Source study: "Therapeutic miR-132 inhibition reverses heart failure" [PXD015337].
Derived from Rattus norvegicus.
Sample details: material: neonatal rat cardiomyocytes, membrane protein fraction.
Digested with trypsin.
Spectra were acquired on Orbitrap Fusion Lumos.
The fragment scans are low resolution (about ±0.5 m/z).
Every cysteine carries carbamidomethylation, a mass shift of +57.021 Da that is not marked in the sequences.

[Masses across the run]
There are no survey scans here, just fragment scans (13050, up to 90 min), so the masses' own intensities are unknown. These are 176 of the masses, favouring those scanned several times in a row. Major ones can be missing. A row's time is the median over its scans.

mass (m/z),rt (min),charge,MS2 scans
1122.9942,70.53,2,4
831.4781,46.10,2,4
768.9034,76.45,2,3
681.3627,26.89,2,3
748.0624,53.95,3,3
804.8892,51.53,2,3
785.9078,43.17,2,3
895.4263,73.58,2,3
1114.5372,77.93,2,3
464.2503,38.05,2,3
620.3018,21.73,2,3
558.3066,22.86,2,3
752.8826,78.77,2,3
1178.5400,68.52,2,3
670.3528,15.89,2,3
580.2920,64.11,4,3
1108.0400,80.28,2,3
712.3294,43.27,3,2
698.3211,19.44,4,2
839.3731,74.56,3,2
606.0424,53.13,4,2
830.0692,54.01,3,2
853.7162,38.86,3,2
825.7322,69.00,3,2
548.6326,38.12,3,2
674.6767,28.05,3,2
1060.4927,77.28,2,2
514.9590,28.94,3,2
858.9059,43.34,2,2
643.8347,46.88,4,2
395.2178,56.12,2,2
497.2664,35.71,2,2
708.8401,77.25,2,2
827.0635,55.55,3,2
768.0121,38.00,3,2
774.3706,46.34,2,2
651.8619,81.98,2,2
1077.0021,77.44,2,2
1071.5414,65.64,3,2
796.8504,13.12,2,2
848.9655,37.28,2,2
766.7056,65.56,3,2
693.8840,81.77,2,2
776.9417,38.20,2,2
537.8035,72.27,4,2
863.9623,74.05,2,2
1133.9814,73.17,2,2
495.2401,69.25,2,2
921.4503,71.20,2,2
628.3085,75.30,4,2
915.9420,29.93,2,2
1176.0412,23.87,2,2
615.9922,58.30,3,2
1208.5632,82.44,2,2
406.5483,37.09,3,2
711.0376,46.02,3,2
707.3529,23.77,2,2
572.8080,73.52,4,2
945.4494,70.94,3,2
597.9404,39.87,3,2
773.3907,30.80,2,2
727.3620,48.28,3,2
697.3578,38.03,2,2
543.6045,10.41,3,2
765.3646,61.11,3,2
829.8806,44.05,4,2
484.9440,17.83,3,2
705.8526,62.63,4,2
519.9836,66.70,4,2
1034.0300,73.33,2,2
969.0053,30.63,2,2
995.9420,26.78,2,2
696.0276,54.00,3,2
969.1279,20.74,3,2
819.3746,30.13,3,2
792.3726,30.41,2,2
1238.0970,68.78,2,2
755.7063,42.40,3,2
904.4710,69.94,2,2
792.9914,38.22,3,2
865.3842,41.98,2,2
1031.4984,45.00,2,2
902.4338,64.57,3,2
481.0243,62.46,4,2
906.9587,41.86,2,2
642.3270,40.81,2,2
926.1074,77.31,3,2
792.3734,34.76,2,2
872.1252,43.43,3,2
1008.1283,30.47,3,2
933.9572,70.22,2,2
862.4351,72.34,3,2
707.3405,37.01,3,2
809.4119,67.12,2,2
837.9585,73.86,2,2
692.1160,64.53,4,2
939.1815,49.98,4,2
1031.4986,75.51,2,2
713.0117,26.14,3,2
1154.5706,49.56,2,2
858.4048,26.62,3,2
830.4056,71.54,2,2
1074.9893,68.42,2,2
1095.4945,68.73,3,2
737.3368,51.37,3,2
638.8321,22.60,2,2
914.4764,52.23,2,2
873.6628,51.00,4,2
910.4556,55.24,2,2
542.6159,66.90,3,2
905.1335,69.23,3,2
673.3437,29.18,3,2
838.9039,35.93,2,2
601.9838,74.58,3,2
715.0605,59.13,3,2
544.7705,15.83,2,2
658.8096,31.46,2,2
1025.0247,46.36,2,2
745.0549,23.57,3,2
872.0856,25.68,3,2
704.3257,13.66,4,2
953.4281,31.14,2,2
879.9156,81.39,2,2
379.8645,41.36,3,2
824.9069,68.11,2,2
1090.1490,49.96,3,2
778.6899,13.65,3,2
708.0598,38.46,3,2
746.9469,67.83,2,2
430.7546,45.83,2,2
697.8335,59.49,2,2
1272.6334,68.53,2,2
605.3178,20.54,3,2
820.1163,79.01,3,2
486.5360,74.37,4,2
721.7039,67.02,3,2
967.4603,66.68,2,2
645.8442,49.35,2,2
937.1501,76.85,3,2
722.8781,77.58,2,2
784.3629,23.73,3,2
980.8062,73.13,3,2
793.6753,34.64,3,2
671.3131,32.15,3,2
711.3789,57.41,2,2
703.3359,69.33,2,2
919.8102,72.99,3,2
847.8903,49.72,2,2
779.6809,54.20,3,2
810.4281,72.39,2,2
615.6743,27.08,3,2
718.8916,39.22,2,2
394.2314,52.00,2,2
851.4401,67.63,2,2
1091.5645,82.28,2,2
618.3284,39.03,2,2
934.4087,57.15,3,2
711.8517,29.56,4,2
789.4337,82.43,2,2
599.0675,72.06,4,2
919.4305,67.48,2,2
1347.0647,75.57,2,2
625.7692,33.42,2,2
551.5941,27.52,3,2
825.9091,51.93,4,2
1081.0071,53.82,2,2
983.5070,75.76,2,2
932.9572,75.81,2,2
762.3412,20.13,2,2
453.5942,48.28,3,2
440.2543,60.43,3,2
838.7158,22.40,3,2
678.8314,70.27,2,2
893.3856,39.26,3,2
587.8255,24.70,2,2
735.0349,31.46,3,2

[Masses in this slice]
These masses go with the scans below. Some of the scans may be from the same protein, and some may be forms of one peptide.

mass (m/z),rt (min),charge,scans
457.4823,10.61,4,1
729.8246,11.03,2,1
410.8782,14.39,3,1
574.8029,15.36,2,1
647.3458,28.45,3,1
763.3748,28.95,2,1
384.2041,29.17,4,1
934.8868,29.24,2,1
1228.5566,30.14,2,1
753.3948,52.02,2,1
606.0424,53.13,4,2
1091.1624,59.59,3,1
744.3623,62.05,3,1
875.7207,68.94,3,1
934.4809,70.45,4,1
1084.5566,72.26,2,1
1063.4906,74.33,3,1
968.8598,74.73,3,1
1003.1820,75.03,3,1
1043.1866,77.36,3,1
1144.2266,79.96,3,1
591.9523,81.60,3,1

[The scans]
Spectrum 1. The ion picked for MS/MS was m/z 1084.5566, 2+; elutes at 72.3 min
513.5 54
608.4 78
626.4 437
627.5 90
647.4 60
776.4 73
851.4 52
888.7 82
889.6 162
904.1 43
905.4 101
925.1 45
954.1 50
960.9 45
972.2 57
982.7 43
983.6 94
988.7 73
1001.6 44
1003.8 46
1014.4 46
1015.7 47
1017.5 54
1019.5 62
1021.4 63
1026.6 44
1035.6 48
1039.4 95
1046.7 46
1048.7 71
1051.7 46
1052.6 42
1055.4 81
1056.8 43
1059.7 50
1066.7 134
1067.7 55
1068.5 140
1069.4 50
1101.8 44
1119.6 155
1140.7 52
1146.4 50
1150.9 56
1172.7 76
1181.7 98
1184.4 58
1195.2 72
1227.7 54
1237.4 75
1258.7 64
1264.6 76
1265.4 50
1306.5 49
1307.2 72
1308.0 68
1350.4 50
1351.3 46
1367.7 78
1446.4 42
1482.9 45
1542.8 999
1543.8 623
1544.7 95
Annotation: 513.5 = b6+, 608.4 = b7-H2O+, 626.4 = b7+, 627.5 = b7+ 13C, 889.6 = a10+, 1542.8 = y16+, 1543.8 = y16+ 13C
Best candidate: VTGAALIPPPGETALASSGQTTE (0.50) / IFGETIDIAVGNCLDRFAR via the M+1 peak (0.20)
Different peptides fit this precursor.

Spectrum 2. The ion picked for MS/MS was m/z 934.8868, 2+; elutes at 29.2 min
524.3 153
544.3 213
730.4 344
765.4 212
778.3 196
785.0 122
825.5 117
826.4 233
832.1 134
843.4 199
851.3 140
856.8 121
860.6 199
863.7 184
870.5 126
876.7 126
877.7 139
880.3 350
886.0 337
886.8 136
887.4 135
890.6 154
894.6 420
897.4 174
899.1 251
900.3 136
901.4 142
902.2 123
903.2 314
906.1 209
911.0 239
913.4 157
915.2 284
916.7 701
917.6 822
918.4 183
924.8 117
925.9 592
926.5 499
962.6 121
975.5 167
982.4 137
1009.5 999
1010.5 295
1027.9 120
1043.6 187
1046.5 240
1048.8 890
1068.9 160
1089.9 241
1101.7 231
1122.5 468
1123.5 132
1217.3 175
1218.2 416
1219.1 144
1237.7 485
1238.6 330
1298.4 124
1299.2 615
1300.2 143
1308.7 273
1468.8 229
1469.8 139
Annotation: 544.3 = b5-NH3+, 730.4 = b7-NH3+, 765.4 = y6+, 843.4 = b8-NH3+, 894.6 = y7+, 925.9 = parent-H2O++, 975.5 = b9+, 1009.5 = y8+, 1010.5 = y8+ 13C, 1122.5 = y9+, 1123.5 = y9+ 13C, 1237.7 = y10+, 1238.6 = y10+ 13C, 1308.7 = y11+, 1468.8 = y12+, 1469.8 = y12+ 13C
Best candidate: QSGQCADIDECSLEEK (0.99)

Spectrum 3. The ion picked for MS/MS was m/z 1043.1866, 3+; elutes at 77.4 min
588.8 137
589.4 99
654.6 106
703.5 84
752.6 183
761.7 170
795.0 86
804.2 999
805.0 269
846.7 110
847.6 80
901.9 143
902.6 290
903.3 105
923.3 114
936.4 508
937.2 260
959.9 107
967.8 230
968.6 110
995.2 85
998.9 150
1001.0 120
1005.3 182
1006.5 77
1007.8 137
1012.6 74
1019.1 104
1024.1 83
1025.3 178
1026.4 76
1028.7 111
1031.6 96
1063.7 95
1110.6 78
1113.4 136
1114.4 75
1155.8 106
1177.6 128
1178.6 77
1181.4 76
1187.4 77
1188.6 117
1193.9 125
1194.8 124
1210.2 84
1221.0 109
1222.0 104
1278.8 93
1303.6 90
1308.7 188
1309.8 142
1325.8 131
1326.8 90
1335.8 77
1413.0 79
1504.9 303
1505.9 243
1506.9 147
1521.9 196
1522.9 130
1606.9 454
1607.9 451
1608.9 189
Annotation: 752.6 = b14-H2O++, 761.7 = b14++, 804.2 = y14++, 846.7 = y7+, 901.9 = y16++, 967.8 = y17++, 1025.3 = y18++, 1177.6 = b11-NH3+, 1178.6 = b11-NH3+ 13C, 1188.6 = y10+, 1325.8 = b12+, 1326.8 = b12+ 13C, 1335.8 = y11+, 1521.9 = b14+, 1522.9 = b14+ 13C, 1606.9 = y14+, 1607.9 = y14+ 13C
Best candidate: QPLRESGPTLDMPVPSSFNDITQEAELR (0.90)

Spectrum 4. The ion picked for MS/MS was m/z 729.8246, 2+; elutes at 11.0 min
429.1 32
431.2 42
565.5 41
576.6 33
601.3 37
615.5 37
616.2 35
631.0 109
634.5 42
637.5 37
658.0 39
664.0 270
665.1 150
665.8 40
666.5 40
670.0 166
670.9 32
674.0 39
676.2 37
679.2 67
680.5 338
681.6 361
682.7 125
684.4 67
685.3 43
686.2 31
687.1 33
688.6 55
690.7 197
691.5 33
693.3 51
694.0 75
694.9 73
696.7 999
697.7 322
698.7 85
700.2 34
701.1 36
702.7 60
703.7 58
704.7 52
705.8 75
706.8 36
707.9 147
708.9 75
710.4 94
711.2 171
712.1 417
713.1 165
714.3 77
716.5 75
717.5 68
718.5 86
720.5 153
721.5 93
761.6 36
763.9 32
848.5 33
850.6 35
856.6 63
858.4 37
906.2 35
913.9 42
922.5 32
Annotation: 601.3 = y5+, 631.0 = y10++, 858.4 = b7+
Best candidate: TPMCAHCNQAIR (0.90)

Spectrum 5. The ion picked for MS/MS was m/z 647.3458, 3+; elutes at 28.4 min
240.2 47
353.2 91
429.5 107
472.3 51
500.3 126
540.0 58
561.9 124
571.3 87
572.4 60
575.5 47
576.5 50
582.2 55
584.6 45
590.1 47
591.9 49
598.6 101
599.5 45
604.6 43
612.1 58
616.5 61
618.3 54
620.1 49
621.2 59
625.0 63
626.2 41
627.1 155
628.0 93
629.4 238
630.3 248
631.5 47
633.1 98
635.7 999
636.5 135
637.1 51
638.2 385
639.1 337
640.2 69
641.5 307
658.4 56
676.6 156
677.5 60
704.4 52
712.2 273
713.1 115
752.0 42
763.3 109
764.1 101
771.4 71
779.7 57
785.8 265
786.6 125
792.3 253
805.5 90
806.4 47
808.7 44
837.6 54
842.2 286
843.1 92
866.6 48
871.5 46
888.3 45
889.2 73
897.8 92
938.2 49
Annotation: 240.2 = b2-H2O+, 353.2 = b3-H2O+ or y3-H2O+, 500.3 = b4-H2O+, 561.9 = y15+++, 571.3 = b5-H2O+, 627.1 = y11++, 633.1 = b11-H2O++, 641.5 = parent-H2O+++, 658.4 = y6+, 676.6 = y12++, 712.2 = y13++, 785.8 = y14++ or b14++, 842.2 = y15++, 897.8 = b16++ or y16-NH3++
Best candidate: EQLFAVTHDKLTSVSHK (0.99)

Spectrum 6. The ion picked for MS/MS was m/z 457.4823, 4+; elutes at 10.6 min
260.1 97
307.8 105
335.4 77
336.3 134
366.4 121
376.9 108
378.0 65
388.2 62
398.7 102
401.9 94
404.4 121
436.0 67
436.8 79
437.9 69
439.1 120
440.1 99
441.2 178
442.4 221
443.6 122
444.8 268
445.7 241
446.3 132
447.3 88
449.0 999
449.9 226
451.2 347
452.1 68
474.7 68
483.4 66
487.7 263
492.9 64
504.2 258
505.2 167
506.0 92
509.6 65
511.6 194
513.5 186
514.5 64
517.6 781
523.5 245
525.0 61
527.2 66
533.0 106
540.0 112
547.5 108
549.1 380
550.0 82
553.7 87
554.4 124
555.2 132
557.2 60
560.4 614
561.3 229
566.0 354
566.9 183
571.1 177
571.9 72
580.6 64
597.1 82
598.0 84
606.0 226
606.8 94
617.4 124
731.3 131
Annotation: 260.1 = b2+, 335.4 = y5++, 401.9 = b7++, 404.4 = y3+ or y10+++, 449.0 = y7++, 504.2 = b4+, 513.5 = y8++, 549.1 = y9++, 566.0 = y14+++, 606.0 = y10++, 617.4 = b5+, 731.3 = b6+
Best candidate: MQEDLNAQVEKHKEK (0.99)

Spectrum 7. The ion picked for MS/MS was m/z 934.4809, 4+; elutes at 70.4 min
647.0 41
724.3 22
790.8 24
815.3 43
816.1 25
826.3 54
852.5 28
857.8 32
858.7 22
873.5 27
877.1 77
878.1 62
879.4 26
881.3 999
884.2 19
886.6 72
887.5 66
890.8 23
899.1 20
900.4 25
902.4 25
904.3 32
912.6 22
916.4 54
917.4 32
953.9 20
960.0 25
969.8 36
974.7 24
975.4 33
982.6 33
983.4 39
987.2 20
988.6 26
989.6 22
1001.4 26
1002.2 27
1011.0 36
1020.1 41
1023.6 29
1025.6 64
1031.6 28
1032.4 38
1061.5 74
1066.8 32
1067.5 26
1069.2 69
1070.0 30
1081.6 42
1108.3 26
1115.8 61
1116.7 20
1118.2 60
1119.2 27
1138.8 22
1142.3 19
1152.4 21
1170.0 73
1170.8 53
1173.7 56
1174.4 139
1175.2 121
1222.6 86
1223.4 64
Annotation: 881.3 = y25-H2O+++ or y25-NH3+++, 1023.6 = y9+, 1222.6 = y23++
Best candidate: SQPAFMQSSLSQPSVVLSGTALHNFPAVQHQELAK (0.90)

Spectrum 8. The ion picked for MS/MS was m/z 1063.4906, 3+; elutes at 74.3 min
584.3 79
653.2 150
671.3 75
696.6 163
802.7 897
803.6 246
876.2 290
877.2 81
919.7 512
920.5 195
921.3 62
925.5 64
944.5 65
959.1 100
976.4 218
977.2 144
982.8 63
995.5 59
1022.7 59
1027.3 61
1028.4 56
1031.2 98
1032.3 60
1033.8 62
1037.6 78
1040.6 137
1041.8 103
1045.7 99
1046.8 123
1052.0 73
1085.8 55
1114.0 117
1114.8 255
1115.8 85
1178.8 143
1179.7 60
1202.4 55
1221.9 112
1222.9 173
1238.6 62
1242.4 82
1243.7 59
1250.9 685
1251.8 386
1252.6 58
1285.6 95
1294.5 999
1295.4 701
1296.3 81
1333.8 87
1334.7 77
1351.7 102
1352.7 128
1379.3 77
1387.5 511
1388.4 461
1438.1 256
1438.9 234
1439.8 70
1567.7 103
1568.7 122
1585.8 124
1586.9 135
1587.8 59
Annotation: 653.2 = y12++, 671.3 = b7-H2O+, 696.6 = y13++, 802.7 = y15++, 876.2 = y16++, 919.7 = y17++, 925.5 = y25+++, 944.5 = b10-H2O+, 959.1 = y26+++, 976.4 = y18++, 1040.6 = y19++, 1045.7 = y9-H2O+, 1178.8 = y21++, 1238.6 = b12+, 1250.9 = y23++, 1294.5 = y24++, 1351.7 = b13+, 1387.5 = y25++, 1438.1 = y26++, 1567.7 = b15-H2O+, 1568.7 = b15-H2O+ 13C, 1585.8 = b15+, 1586.9 = y15-NH3+, 1587.8 = y15-NH3+ 13C
Best candidate: GGEATWSGSEFEISFPDSPGSQAQVDHLPR (0.90)

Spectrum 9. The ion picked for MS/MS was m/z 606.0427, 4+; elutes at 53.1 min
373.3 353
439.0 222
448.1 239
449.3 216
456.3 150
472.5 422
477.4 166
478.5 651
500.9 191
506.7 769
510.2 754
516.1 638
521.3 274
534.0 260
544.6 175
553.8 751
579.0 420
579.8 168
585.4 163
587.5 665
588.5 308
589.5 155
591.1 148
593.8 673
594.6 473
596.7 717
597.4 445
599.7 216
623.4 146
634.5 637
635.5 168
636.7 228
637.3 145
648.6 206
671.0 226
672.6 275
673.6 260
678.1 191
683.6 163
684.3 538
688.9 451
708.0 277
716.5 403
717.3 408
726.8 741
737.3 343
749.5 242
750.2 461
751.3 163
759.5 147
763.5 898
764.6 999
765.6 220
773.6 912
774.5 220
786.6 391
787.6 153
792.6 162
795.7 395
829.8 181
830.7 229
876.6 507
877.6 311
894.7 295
Annotation: 373.3 = b3+, 439.0 = y7++, 521.3 = y4+, 634.5 = y5+, 635.5 = y5+ 13C, 763.5 = y6+, 764.6 = b6+ or b12-H2O++, 773.6 = b12++, 829.8 = y13++, 876.6 = y7+, 877.6 = y7+ 13C, 894.7 = b14++
Best candidate: RTDMPYHFHCSLLELNYPK (0.99)

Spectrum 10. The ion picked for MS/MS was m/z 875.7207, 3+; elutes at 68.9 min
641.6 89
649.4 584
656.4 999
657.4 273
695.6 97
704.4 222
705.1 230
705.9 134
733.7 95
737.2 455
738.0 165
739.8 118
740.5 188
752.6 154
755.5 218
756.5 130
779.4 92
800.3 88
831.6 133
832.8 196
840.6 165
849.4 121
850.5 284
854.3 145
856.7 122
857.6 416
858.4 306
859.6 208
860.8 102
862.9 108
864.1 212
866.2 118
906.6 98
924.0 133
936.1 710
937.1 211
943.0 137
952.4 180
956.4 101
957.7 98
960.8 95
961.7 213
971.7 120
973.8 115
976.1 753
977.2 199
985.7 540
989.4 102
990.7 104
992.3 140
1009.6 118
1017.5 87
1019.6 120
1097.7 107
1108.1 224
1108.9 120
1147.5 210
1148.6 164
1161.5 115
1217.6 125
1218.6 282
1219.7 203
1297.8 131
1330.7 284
Annotation: 649.4 = b12-H2O++, 656.4 = y6+, 657.4 = y6+ 13C, 704.4 = y12++, 739.8 = b13++ or y13++, 755.5 = y7+, 756.5 = y7+ 13C, 854.3 = b15++, 936.1 = b16++, 985.7 = b17++, 1017.5 = y18++, 1147.5 = b10+ or y10+, 1218.6 = b11+, 1219.7 = b11+ 13C
Best candidate: YADIESSSYMAPYDNYVPSAPER (0.90)

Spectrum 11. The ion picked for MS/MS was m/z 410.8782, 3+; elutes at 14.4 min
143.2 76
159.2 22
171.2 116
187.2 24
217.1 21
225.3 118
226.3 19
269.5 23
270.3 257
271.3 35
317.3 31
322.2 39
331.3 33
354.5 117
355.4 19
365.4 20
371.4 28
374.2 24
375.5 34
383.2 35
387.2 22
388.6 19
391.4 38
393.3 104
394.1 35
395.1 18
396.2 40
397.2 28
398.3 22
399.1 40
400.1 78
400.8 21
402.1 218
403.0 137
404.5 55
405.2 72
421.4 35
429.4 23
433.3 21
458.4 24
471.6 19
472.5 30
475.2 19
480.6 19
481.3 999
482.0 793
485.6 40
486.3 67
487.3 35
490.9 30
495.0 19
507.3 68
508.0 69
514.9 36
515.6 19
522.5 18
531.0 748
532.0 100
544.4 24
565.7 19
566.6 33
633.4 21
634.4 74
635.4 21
Annotation: 171.2 = b2-H2O+, 331.3 = y2+
Best candidate: TSKDAGEGPGRR (0.40)

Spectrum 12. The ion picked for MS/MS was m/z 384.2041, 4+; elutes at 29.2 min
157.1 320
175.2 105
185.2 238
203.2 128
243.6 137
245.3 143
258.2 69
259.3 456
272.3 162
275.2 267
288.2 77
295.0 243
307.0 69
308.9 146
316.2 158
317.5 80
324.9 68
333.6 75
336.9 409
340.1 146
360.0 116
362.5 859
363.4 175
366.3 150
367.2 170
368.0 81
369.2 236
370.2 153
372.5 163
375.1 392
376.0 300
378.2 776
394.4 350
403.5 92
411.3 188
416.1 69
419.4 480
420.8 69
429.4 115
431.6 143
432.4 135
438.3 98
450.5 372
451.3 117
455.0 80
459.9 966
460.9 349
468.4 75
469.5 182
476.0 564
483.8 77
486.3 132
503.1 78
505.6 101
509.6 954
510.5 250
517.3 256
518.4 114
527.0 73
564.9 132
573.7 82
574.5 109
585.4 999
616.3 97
Annotation: 157.1 = y1-H2O+, 175.2 = y1+, 259.3 = b4++, 275.2 = b2+, 307.0 = y7+++, 308.9 = b5++, 336.9 = y5++, 394.4 = y6++, 420.8 = y10+++, 431.6 = b7++, 459.9 = y7++, 509.6 = y8++, 517.3 = b4+, 518.4 = b4+ 13C, 573.7 = y9++, 616.3 = b5+
Best candidate: HHLEVMDELVRR (0.99)

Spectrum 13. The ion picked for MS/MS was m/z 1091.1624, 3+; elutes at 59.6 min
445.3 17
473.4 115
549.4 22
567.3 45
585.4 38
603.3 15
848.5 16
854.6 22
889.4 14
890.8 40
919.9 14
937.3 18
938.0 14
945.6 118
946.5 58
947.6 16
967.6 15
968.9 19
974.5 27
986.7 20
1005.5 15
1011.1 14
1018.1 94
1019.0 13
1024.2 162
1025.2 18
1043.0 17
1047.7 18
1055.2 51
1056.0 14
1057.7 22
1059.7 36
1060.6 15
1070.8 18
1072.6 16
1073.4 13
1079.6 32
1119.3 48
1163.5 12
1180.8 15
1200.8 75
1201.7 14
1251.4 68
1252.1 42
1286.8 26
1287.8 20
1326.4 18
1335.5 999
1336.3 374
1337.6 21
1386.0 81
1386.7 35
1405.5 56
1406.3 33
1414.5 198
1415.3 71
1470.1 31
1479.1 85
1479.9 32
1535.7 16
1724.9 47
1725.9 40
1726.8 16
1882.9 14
Annotation: 473.4 = y8++, 585.4 = b6-H2O+, 854.6 = b9-H2O+, 945.6 = y8+, 946.5 = y8+ 13C, 1024.2 = y27+++, 1055.2 = y18++, 1057.7 = y28+++, 1119.3 = y19++, 1200.8 = y20++, 1251.4 = y21++, 1252.1 = b23-H2O++, 1286.8 = y22++, 1335.5 = b13+ or y23++, 1386.0 = y24++, 1414.5 = y25++, 1479.1 = y26++
Best candidate: TTLEGTPATYQGDVYYCAGYDPPMKPYGR (0.99)

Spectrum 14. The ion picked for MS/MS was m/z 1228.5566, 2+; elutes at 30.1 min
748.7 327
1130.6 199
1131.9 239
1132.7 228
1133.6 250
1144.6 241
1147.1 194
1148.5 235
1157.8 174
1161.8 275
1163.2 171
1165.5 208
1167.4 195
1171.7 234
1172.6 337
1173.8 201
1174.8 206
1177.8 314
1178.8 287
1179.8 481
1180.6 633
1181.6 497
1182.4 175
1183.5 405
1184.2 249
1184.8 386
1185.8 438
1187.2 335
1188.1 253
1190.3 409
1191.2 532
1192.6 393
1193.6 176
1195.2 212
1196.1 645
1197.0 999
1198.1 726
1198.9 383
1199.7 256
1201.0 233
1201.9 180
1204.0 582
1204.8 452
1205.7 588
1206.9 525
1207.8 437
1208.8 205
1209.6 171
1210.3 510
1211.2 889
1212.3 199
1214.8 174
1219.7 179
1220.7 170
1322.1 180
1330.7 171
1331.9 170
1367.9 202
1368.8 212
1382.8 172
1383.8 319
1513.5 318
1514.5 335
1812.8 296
Annotation: 1130.6 = y11-H2O+, 1148.5 = y11+, 1382.8 = y13+, 1812.8 = b15+
Best candidate: TRENECHFYAGGQVYPGEVSR (0.90)

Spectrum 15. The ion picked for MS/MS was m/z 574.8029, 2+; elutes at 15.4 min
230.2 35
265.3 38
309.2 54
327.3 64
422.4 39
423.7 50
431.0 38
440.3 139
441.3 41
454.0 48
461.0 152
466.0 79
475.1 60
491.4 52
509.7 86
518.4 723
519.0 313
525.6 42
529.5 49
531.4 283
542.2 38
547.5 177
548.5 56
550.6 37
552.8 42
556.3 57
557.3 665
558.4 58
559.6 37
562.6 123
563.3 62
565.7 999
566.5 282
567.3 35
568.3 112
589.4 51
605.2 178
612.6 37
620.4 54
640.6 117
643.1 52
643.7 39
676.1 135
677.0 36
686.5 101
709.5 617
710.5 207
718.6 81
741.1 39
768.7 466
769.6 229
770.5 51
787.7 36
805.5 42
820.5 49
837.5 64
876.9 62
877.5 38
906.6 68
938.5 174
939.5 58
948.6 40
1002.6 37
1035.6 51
Annotation: 422.4 = b4-H2O+, 440.3 = b4+, 441.3 = b4+ 13C, 461.0 = y8-H2O++, 518.4 = y9++, 565.7 = parent-H2O++, 709.5 = y6+, 710.5 = y6+ 13C, 820.5 = y7-NH3+, 837.5 = y7+, 938.5 = y8+, 939.5 = y8+ 13C, 1002.6 = b9+, 1035.6 = y9+
Best candidate: IPTQPSSQYK (0.99)

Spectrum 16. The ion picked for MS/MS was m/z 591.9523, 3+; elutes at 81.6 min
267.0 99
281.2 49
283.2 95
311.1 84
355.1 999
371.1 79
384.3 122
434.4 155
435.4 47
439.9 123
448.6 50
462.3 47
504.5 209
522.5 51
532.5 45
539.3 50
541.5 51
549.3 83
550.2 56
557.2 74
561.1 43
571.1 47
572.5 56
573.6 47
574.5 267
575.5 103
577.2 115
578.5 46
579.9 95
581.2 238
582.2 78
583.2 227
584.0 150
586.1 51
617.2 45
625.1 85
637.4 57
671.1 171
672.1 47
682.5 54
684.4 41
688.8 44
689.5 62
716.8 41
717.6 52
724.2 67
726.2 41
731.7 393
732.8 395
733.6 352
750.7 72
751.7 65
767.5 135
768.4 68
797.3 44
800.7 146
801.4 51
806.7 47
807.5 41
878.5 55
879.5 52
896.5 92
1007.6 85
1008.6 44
Annotation: 384.3 = y5++, 434.4 = y3+, 435.4 = y3+ 13C, 439.9 = b7++ or y6-H2O++, 504.5 = b4+ or b8++, 522.5 = y7++, 671.1 = b10++, 684.4 = y10++, 731.7 = b6+, 767.5 = y5+, 768.4 = y5+ 13C, 800.7 = b12++, 896.5 = y6+, 1007.6 = b8+, 1008.6 = b8+ 13C
Best candidate: KDYPNLFEWFCVR (0.99)

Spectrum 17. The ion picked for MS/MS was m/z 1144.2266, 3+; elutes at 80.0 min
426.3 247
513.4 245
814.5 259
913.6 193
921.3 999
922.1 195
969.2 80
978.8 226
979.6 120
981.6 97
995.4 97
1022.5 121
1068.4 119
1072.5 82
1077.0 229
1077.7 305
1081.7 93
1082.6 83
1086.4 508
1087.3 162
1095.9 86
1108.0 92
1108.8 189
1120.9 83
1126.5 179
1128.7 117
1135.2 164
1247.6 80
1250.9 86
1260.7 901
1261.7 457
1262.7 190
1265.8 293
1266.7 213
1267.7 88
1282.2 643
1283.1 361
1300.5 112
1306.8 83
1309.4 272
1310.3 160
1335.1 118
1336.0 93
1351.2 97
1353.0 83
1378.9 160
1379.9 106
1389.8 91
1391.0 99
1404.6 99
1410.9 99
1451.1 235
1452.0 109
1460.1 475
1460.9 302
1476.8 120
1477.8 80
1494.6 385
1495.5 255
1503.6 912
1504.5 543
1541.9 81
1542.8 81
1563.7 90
Annotation: 426.3 = y4+, 513.4 = y5+, 814.5 = y8+, 913.6 = y9+, 969.2 = b18-H2O++, 1086.4 = b20++, 1250.9 = b23-H2O++, 1260.7 = y12+, 1261.7 = y12+ 13C, 1306.8 = a13+, 1309.4 = b24++, 1335.1 = y25++, 1353.0 = b25++, 1389.8 = y13+, 1391.0 = y13+ 13C, 1460.1 = b27++, 1476.8 = y14+, 1477.8 = y14+ 13C, 1494.6 = b28-H2O++, 1503.6 = b28++
Best candidate: ILHTLLASGEDALDFTQESEPSYVSDVSPPGR (0.90)

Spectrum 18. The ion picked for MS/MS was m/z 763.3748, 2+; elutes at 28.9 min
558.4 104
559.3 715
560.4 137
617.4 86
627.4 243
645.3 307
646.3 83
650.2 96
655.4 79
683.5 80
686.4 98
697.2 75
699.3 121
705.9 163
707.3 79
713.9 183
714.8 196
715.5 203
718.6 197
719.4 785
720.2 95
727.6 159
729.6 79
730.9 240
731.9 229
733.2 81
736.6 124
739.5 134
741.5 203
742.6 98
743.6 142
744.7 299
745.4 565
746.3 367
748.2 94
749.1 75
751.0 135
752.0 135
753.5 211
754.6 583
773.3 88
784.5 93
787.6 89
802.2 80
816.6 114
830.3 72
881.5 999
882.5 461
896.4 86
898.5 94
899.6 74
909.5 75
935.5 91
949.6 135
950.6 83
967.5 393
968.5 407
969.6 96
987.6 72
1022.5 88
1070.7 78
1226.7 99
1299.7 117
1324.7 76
Annotation: 558.4 = b5+, 559.3 = y5+, 560.4 = y5+ 13C, 617.4 = a6+, 627.4 = b6-H2O+, 645.3 = b6+, 646.3 = b6+ 13C, 707.3 = y13++, 754.6 = parent-H2O++, 784.5 = y7+, 881.5 = y8+, 882.5 = y8+ 13C, 967.5 = b9+, 968.5 = y9+, 969.6 = y9+ 13C, 1299.7 = y12+
Best candidate: ILDDTSPPQPGEEK (0.90)

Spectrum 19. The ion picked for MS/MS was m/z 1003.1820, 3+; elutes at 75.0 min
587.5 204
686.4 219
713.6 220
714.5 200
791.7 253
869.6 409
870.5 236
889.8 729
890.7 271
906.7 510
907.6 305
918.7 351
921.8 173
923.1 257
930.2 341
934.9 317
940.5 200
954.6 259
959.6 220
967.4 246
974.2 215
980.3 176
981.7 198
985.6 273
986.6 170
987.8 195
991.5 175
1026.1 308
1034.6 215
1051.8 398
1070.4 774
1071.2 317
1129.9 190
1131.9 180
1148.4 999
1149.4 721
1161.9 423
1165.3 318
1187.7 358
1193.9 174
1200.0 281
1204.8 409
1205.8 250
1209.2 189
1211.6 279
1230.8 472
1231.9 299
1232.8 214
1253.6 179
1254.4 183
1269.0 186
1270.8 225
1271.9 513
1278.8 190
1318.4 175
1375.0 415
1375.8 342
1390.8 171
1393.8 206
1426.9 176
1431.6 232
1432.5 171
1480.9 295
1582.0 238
Annotation: 587.5 = y5+, 686.4 = y6+, 713.6 = b7+, 791.7 = y14++, 869.6 = b8+, 870.5 = b8+ 13C, 889.8 = y16++, 906.7 = y8+, 907.6 = y8+ 13C, 930.2 = b17++, 987.8 = b18++, 1034.6 = y9+, 1051.8 = b19++, 1070.4 = y19++, 1129.9 = b10+, 1148.4 = y20++, 1161.9 = b21++, 1204.8 = y21++, 1230.8 = b11+, 1231.9 = b11+ 13C, 1254.4 = y22++, 1269.0 = b23++, 1278.8 = y11+, 1318.4 = y23++, 1375.0 = b25++, 1393.8 = y12+, 1426.9 = b13+, 1431.6 = b26++, 1480.9 = y13+, 1582.0 = y14+
Best candidate: IDGSQVIRPYTPVTSDEDQGYVDLVIK (0.99)

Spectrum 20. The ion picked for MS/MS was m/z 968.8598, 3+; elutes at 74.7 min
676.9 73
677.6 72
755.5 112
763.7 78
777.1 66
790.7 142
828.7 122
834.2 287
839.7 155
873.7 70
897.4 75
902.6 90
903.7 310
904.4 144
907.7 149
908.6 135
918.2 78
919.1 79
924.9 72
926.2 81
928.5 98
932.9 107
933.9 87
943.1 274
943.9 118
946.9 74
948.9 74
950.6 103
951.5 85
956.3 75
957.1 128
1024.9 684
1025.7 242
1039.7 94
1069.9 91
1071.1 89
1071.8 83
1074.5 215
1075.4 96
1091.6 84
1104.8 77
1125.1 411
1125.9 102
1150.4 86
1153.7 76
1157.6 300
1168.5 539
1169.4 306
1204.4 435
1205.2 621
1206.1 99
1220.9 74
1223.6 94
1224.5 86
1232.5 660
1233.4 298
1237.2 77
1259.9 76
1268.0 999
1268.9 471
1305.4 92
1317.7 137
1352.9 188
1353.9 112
Annotation: 676.9 = y14++, 777.1 = b15++, 790.7 = y16++, 828.7 = y8+, 834.2 = y17++, 902.6 = y27+++, 907.7 = y18++, 943.1 = y19++, 1024.9 = y20++, 1071.8 = y11+, 1074.5 = y21++ or b11-NH3+, 1091.6 = b11+, 1125.1 = y22++, 1168.5 = y23++, 1232.5 = y24++, 1237.2 = b25++, 1268.0 = y25++, 1317.7 = y26++, 1352.9 = y14+ or y27++
Best candidate: LSAVAQSTVYAFSARPLAGGEPVSLGSLR (0.99)

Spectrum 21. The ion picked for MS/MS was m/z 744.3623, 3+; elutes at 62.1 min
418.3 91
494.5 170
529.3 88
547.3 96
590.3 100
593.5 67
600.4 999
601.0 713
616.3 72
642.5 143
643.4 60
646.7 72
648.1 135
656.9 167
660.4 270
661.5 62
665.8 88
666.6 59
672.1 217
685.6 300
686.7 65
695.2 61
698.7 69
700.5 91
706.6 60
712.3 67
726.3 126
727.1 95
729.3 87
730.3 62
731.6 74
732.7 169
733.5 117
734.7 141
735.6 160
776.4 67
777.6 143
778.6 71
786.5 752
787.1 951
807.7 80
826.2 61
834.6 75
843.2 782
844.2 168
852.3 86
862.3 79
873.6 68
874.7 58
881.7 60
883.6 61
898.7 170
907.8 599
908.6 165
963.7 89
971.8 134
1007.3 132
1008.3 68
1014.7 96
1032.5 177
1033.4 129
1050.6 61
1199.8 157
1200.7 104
Annotation: 418.3 = b4+, 494.5 = y9++, 529.3 = b5-H2O+, 547.3 = b5+, 593.5 = y5+, 600.4 = y11++, 648.1 = y12-H2O++ or y18+++, 656.9 = y12++, 660.4 = b6+, 661.5 = b6+ 13C, 672.1 = y19+++, 685.6 = y13++, 706.6 = y6+, 729.3 = b7-H2O+, 777.6 = y15-H2O++, 786.5 = y15++, 843.2 = y16++, 862.3 = b8+, 883.6 = y8-NH3+, 898.7 = y17-H2O++, 907.8 = y17++, 971.8 = y18++, 1007.3 = y19++, 1032.5 = b10+, 1033.4 = b10+ 13C, 1050.6 = y20++, 1199.8 = y11+, 1200.7 = y11+ 13C
Best candidate: MSAQELSN(deam)GIPDSGHLYAALR (0.95)

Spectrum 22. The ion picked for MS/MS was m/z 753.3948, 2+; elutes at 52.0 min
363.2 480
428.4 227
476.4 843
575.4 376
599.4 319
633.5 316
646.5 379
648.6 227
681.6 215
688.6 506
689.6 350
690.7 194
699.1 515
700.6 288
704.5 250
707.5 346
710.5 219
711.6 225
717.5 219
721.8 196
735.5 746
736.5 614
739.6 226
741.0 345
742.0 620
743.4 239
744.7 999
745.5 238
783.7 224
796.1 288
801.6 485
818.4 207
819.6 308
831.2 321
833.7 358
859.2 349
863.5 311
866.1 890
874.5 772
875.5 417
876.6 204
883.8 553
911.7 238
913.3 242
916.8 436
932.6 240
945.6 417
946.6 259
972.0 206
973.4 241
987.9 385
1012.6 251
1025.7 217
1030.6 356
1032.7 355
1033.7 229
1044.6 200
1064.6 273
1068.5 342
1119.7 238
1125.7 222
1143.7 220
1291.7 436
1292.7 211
Annotation: 363.2 = y3+, 476.4 = y4+, 575.4 = y5+, 646.5 = y13++, 688.6 = y6+, 744.7 = parent-H2O++, 818.4 = b9+, 874.5 = y8+, 875.5 = y8+ 13C, 945.6 = y9+, 946.6 = y9+ 13C, 1012.6 = b11-H2O+, 1030.6 = b11+, 1032.7 = y10+, 1033.7 = y10+ 13C, 1119.7 = y11+, 1125.7 = b12-H2O+, 1143.7 = b12+, 1291.7 = y13+, 1292.7 = y13+ 13C
Best candidate: TLGDSSAGELVLSTR (0.99)

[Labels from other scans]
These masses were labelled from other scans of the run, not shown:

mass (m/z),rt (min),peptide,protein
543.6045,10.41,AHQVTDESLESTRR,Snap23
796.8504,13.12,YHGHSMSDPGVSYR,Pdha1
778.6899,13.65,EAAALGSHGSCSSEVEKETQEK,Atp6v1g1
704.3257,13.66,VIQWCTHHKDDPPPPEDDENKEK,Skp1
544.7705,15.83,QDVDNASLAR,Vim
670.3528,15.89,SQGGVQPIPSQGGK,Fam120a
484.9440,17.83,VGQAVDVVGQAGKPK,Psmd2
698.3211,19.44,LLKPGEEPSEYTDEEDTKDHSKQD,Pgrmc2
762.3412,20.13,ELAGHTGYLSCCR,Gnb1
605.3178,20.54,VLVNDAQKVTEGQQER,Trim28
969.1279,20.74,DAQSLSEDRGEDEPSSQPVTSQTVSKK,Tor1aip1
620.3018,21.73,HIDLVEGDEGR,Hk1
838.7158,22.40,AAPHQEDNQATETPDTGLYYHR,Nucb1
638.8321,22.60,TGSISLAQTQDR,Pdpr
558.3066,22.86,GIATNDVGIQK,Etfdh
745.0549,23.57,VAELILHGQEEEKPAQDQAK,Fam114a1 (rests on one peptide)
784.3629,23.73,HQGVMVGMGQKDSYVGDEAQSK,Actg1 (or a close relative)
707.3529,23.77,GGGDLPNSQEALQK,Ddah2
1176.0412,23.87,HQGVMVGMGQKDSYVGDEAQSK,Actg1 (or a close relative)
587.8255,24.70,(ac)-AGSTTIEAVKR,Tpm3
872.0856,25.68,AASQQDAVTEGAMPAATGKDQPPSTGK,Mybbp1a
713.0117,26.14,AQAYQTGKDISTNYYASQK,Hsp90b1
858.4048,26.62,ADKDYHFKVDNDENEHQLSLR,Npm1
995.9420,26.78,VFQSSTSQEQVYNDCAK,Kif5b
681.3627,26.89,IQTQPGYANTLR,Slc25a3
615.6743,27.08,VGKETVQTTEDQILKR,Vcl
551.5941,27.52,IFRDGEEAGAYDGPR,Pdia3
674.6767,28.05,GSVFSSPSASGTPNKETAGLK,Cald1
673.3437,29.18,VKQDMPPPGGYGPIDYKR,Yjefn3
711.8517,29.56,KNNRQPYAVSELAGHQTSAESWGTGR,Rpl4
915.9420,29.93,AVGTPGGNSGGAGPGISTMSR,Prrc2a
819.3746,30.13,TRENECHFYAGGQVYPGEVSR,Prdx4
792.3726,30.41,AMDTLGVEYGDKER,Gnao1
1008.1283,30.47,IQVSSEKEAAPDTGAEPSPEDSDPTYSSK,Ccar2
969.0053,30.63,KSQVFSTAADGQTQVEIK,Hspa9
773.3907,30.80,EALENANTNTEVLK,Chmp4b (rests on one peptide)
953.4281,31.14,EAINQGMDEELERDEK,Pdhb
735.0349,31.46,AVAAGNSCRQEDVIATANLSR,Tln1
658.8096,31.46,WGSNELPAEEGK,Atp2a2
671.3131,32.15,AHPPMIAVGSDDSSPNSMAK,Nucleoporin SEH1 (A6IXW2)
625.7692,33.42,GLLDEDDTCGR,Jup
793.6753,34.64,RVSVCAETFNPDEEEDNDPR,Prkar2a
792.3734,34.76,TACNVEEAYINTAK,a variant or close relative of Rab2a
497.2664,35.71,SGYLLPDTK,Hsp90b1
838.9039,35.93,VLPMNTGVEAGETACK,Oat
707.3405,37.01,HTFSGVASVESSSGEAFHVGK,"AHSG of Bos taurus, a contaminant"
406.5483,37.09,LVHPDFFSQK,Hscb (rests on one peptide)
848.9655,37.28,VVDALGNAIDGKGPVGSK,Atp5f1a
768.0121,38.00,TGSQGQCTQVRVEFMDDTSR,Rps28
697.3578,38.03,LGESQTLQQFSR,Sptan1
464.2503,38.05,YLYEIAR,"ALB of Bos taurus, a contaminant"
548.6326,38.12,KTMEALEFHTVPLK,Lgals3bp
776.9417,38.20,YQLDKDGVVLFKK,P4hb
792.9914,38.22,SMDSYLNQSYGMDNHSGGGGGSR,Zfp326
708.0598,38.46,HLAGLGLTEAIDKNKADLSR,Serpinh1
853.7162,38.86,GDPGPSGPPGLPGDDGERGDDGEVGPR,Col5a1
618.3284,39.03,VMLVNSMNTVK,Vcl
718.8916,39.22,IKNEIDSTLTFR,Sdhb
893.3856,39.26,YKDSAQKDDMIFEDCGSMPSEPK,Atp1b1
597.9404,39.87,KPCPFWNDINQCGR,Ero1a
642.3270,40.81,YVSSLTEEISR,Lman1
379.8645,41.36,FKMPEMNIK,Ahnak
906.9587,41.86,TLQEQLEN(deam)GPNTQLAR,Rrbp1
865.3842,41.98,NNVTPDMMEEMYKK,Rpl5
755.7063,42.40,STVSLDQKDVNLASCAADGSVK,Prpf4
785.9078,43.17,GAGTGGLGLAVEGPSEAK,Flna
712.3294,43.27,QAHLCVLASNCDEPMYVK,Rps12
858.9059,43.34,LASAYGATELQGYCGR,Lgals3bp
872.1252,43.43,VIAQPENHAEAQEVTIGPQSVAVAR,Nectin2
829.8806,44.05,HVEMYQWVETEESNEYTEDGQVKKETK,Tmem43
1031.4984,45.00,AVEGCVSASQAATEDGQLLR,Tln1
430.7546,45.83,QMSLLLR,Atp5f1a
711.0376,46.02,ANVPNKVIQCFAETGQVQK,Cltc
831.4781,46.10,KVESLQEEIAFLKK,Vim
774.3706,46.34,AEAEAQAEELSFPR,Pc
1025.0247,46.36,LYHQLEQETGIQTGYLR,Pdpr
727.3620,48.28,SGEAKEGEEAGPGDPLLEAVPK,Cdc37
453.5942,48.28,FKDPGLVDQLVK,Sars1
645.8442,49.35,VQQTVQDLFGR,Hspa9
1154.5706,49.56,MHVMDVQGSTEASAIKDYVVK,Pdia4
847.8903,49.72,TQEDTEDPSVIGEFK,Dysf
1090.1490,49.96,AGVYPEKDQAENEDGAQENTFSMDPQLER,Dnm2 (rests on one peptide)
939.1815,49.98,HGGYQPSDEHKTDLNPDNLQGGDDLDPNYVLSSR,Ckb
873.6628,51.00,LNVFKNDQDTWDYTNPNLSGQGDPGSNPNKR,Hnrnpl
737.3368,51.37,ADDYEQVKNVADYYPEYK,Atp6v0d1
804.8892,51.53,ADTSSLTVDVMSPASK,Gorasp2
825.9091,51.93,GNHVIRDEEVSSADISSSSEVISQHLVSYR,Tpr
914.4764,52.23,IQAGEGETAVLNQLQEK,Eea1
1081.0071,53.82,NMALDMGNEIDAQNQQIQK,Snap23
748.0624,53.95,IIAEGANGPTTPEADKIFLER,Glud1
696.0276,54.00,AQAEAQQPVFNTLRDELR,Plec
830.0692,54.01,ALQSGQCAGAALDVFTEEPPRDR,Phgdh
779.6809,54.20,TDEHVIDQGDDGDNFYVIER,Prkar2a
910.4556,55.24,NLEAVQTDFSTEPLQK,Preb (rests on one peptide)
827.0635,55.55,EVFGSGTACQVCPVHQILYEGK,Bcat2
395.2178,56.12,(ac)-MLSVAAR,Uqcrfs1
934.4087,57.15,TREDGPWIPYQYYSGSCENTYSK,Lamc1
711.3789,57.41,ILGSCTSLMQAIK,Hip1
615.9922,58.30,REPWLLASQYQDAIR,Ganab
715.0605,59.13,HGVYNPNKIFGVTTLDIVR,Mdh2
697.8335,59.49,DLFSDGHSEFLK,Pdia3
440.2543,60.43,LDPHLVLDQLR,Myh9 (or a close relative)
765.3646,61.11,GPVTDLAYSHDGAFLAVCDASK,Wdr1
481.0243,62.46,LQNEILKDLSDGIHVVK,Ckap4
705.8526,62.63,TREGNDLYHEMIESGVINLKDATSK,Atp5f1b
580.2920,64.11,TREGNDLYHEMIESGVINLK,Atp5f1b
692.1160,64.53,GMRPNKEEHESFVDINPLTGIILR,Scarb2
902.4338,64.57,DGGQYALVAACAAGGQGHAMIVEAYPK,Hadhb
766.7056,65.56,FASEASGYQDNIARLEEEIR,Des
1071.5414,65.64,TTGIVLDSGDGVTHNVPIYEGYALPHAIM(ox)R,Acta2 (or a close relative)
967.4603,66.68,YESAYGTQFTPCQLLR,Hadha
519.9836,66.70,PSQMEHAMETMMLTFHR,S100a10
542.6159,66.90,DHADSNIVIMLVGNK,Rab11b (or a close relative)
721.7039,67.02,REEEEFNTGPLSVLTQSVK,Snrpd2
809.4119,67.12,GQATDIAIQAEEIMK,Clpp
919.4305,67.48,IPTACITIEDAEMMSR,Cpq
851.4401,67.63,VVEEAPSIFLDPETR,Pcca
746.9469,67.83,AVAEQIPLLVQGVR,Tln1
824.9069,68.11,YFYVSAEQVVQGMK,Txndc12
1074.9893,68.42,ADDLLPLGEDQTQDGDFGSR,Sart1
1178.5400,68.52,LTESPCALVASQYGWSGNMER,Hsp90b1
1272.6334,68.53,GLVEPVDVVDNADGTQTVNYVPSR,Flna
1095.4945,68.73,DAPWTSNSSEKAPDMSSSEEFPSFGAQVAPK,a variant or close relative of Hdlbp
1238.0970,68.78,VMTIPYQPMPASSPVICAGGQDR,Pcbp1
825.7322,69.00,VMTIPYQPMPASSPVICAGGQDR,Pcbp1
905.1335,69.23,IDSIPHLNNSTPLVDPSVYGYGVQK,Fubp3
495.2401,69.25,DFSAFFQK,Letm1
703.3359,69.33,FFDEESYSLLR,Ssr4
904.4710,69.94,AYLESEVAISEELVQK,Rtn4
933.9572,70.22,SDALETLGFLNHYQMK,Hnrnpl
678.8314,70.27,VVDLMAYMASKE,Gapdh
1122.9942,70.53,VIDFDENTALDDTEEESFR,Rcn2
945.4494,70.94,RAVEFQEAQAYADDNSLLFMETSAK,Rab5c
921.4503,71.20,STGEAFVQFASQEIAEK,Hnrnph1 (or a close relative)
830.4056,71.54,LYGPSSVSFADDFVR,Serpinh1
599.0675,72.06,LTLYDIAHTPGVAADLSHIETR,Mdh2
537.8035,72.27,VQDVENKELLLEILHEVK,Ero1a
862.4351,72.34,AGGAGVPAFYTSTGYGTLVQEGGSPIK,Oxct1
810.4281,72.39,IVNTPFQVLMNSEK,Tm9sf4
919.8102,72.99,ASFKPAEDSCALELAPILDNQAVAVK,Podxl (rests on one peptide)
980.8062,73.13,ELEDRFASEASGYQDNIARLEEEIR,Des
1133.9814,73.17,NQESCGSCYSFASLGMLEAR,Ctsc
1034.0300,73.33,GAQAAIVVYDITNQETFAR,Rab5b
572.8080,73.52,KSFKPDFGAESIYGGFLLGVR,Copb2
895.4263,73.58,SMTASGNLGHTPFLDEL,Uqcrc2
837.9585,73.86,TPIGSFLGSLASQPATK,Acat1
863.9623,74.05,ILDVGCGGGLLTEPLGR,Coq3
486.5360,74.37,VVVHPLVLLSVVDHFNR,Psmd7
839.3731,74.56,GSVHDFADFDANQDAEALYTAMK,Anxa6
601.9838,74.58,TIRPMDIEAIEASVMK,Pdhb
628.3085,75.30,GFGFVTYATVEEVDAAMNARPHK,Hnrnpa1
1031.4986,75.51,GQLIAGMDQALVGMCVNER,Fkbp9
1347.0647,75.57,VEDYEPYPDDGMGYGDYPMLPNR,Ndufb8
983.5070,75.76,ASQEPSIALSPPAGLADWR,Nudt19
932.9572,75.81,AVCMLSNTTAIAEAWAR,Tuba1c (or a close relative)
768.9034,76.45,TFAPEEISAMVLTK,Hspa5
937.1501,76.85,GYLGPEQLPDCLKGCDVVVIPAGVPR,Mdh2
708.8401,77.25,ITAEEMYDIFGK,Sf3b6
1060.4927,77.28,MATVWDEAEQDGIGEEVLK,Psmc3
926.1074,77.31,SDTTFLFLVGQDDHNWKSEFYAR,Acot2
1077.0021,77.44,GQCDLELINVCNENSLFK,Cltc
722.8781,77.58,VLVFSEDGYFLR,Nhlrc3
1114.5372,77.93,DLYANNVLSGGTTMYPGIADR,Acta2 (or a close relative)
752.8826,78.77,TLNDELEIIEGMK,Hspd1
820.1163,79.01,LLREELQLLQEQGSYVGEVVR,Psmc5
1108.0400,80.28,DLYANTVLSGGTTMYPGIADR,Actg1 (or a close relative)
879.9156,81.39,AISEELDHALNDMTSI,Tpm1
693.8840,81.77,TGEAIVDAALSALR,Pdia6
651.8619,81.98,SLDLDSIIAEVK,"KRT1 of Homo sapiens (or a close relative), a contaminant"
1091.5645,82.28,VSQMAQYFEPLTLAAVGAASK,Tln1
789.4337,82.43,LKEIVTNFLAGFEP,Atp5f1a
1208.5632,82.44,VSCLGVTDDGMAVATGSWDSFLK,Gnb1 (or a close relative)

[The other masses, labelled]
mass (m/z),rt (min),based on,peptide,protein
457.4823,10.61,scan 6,MQEDLNAQVEKHKEK,Selenos
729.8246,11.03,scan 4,TPMCAHCNQAIR,Pdlim5
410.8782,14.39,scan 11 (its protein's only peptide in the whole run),TSKDAGEGPGRR (only a guess),"Fbxl19, if the peptide is right (rests on one peptide)"
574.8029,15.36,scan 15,IPTQPSSQYK,Gorasp1
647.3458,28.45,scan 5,EQLFAVTHDKLTSVSHK,Pitrm1
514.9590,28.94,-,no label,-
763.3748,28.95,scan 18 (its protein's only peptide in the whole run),ILDDTSPPQPGEEK,Cpt1b (rests on one peptide)
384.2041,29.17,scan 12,HHLEVMDELVRR,Gusb
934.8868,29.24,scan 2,QSGQCADIDECSLEEK,Creld2
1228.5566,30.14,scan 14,TRENECHFYAGGQVYPGEVSR,Prdx4
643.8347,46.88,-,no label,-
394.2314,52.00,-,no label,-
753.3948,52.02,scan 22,TLGDSSAGELVLSTR,Pdgfrb
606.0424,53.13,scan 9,RTDMPYHFHCSLLELNYPK,Naga
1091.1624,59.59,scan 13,TTLEGTPATYQGDVYYCAGYDPPMKPYGR,Hebp1
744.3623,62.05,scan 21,MSAQELSN(deam)GIPDSGHLYAALR,Pitrm1
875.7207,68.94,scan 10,YADIESSSYMAPYDNYVPSAPER,Pdgfrb
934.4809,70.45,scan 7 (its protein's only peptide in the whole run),SQPAFMQSSLSQPSVVLSGTALHNFPAVQHQELAK,Prrc2c (rests on one peptide)
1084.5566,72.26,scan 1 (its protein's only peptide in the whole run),VTGAALIPPPGETALASSGQTTE (only a guess),"Ndufaf3, if the peptide is right (rests on one peptide)"
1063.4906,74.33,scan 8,GGEATWSGSEFEISFPDSPGSQAQVDHLPR,Gorasp1
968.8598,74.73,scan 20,LSAVAQSTVYAFSARPLAGGEPVSLGSLR,Gpx1
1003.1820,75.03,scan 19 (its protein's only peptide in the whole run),IDGSQVIRPYTPVTSDEDQGYVDLVIK,Cyb5r1 (rests on one peptide)
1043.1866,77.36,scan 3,QPLRESGPTLDMPVPSSFNDITQEAELR,Gusb
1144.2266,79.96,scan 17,ILHTLLASGEDALDFTQESEPSYVSDVSPPGR,Nup93
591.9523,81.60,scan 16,KDYPNLFEWFCVR,Creld2

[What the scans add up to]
- Scans 2 and 16: 2 peptides of Protein disulfide isomerase Creld2 (Creld2, Q4G063). These scans cover residues 107-119 and 281-296 of its 349 residues.
- Scans 3 and 12: 2 peptides of Beta-glucuronidase (Gusb, P06760). These scans cover residues 66-93 and 421-432 of its 648 residues.
- Scans 5 and 21: 2 peptides of Presequence protease, mitochondrial (Pitrm1, A0A0G2K6D5). These scans cover residues 704-724 and 989-1005 of its 1035 residues.
- Scans 8 and 15: 2 peptides of Golgi reassembly-stacking protein 1 (Gorasp1, O35254). These scans cover residues 201-210 and 359-388 of its 451 residues.
- Scans 10 and 22: 2 peptides of Platelet-derived growth factor receptor beta (Pdgfrb, Q05030). These scans cover residues 355-369 and 762-784 of its 1097 residues.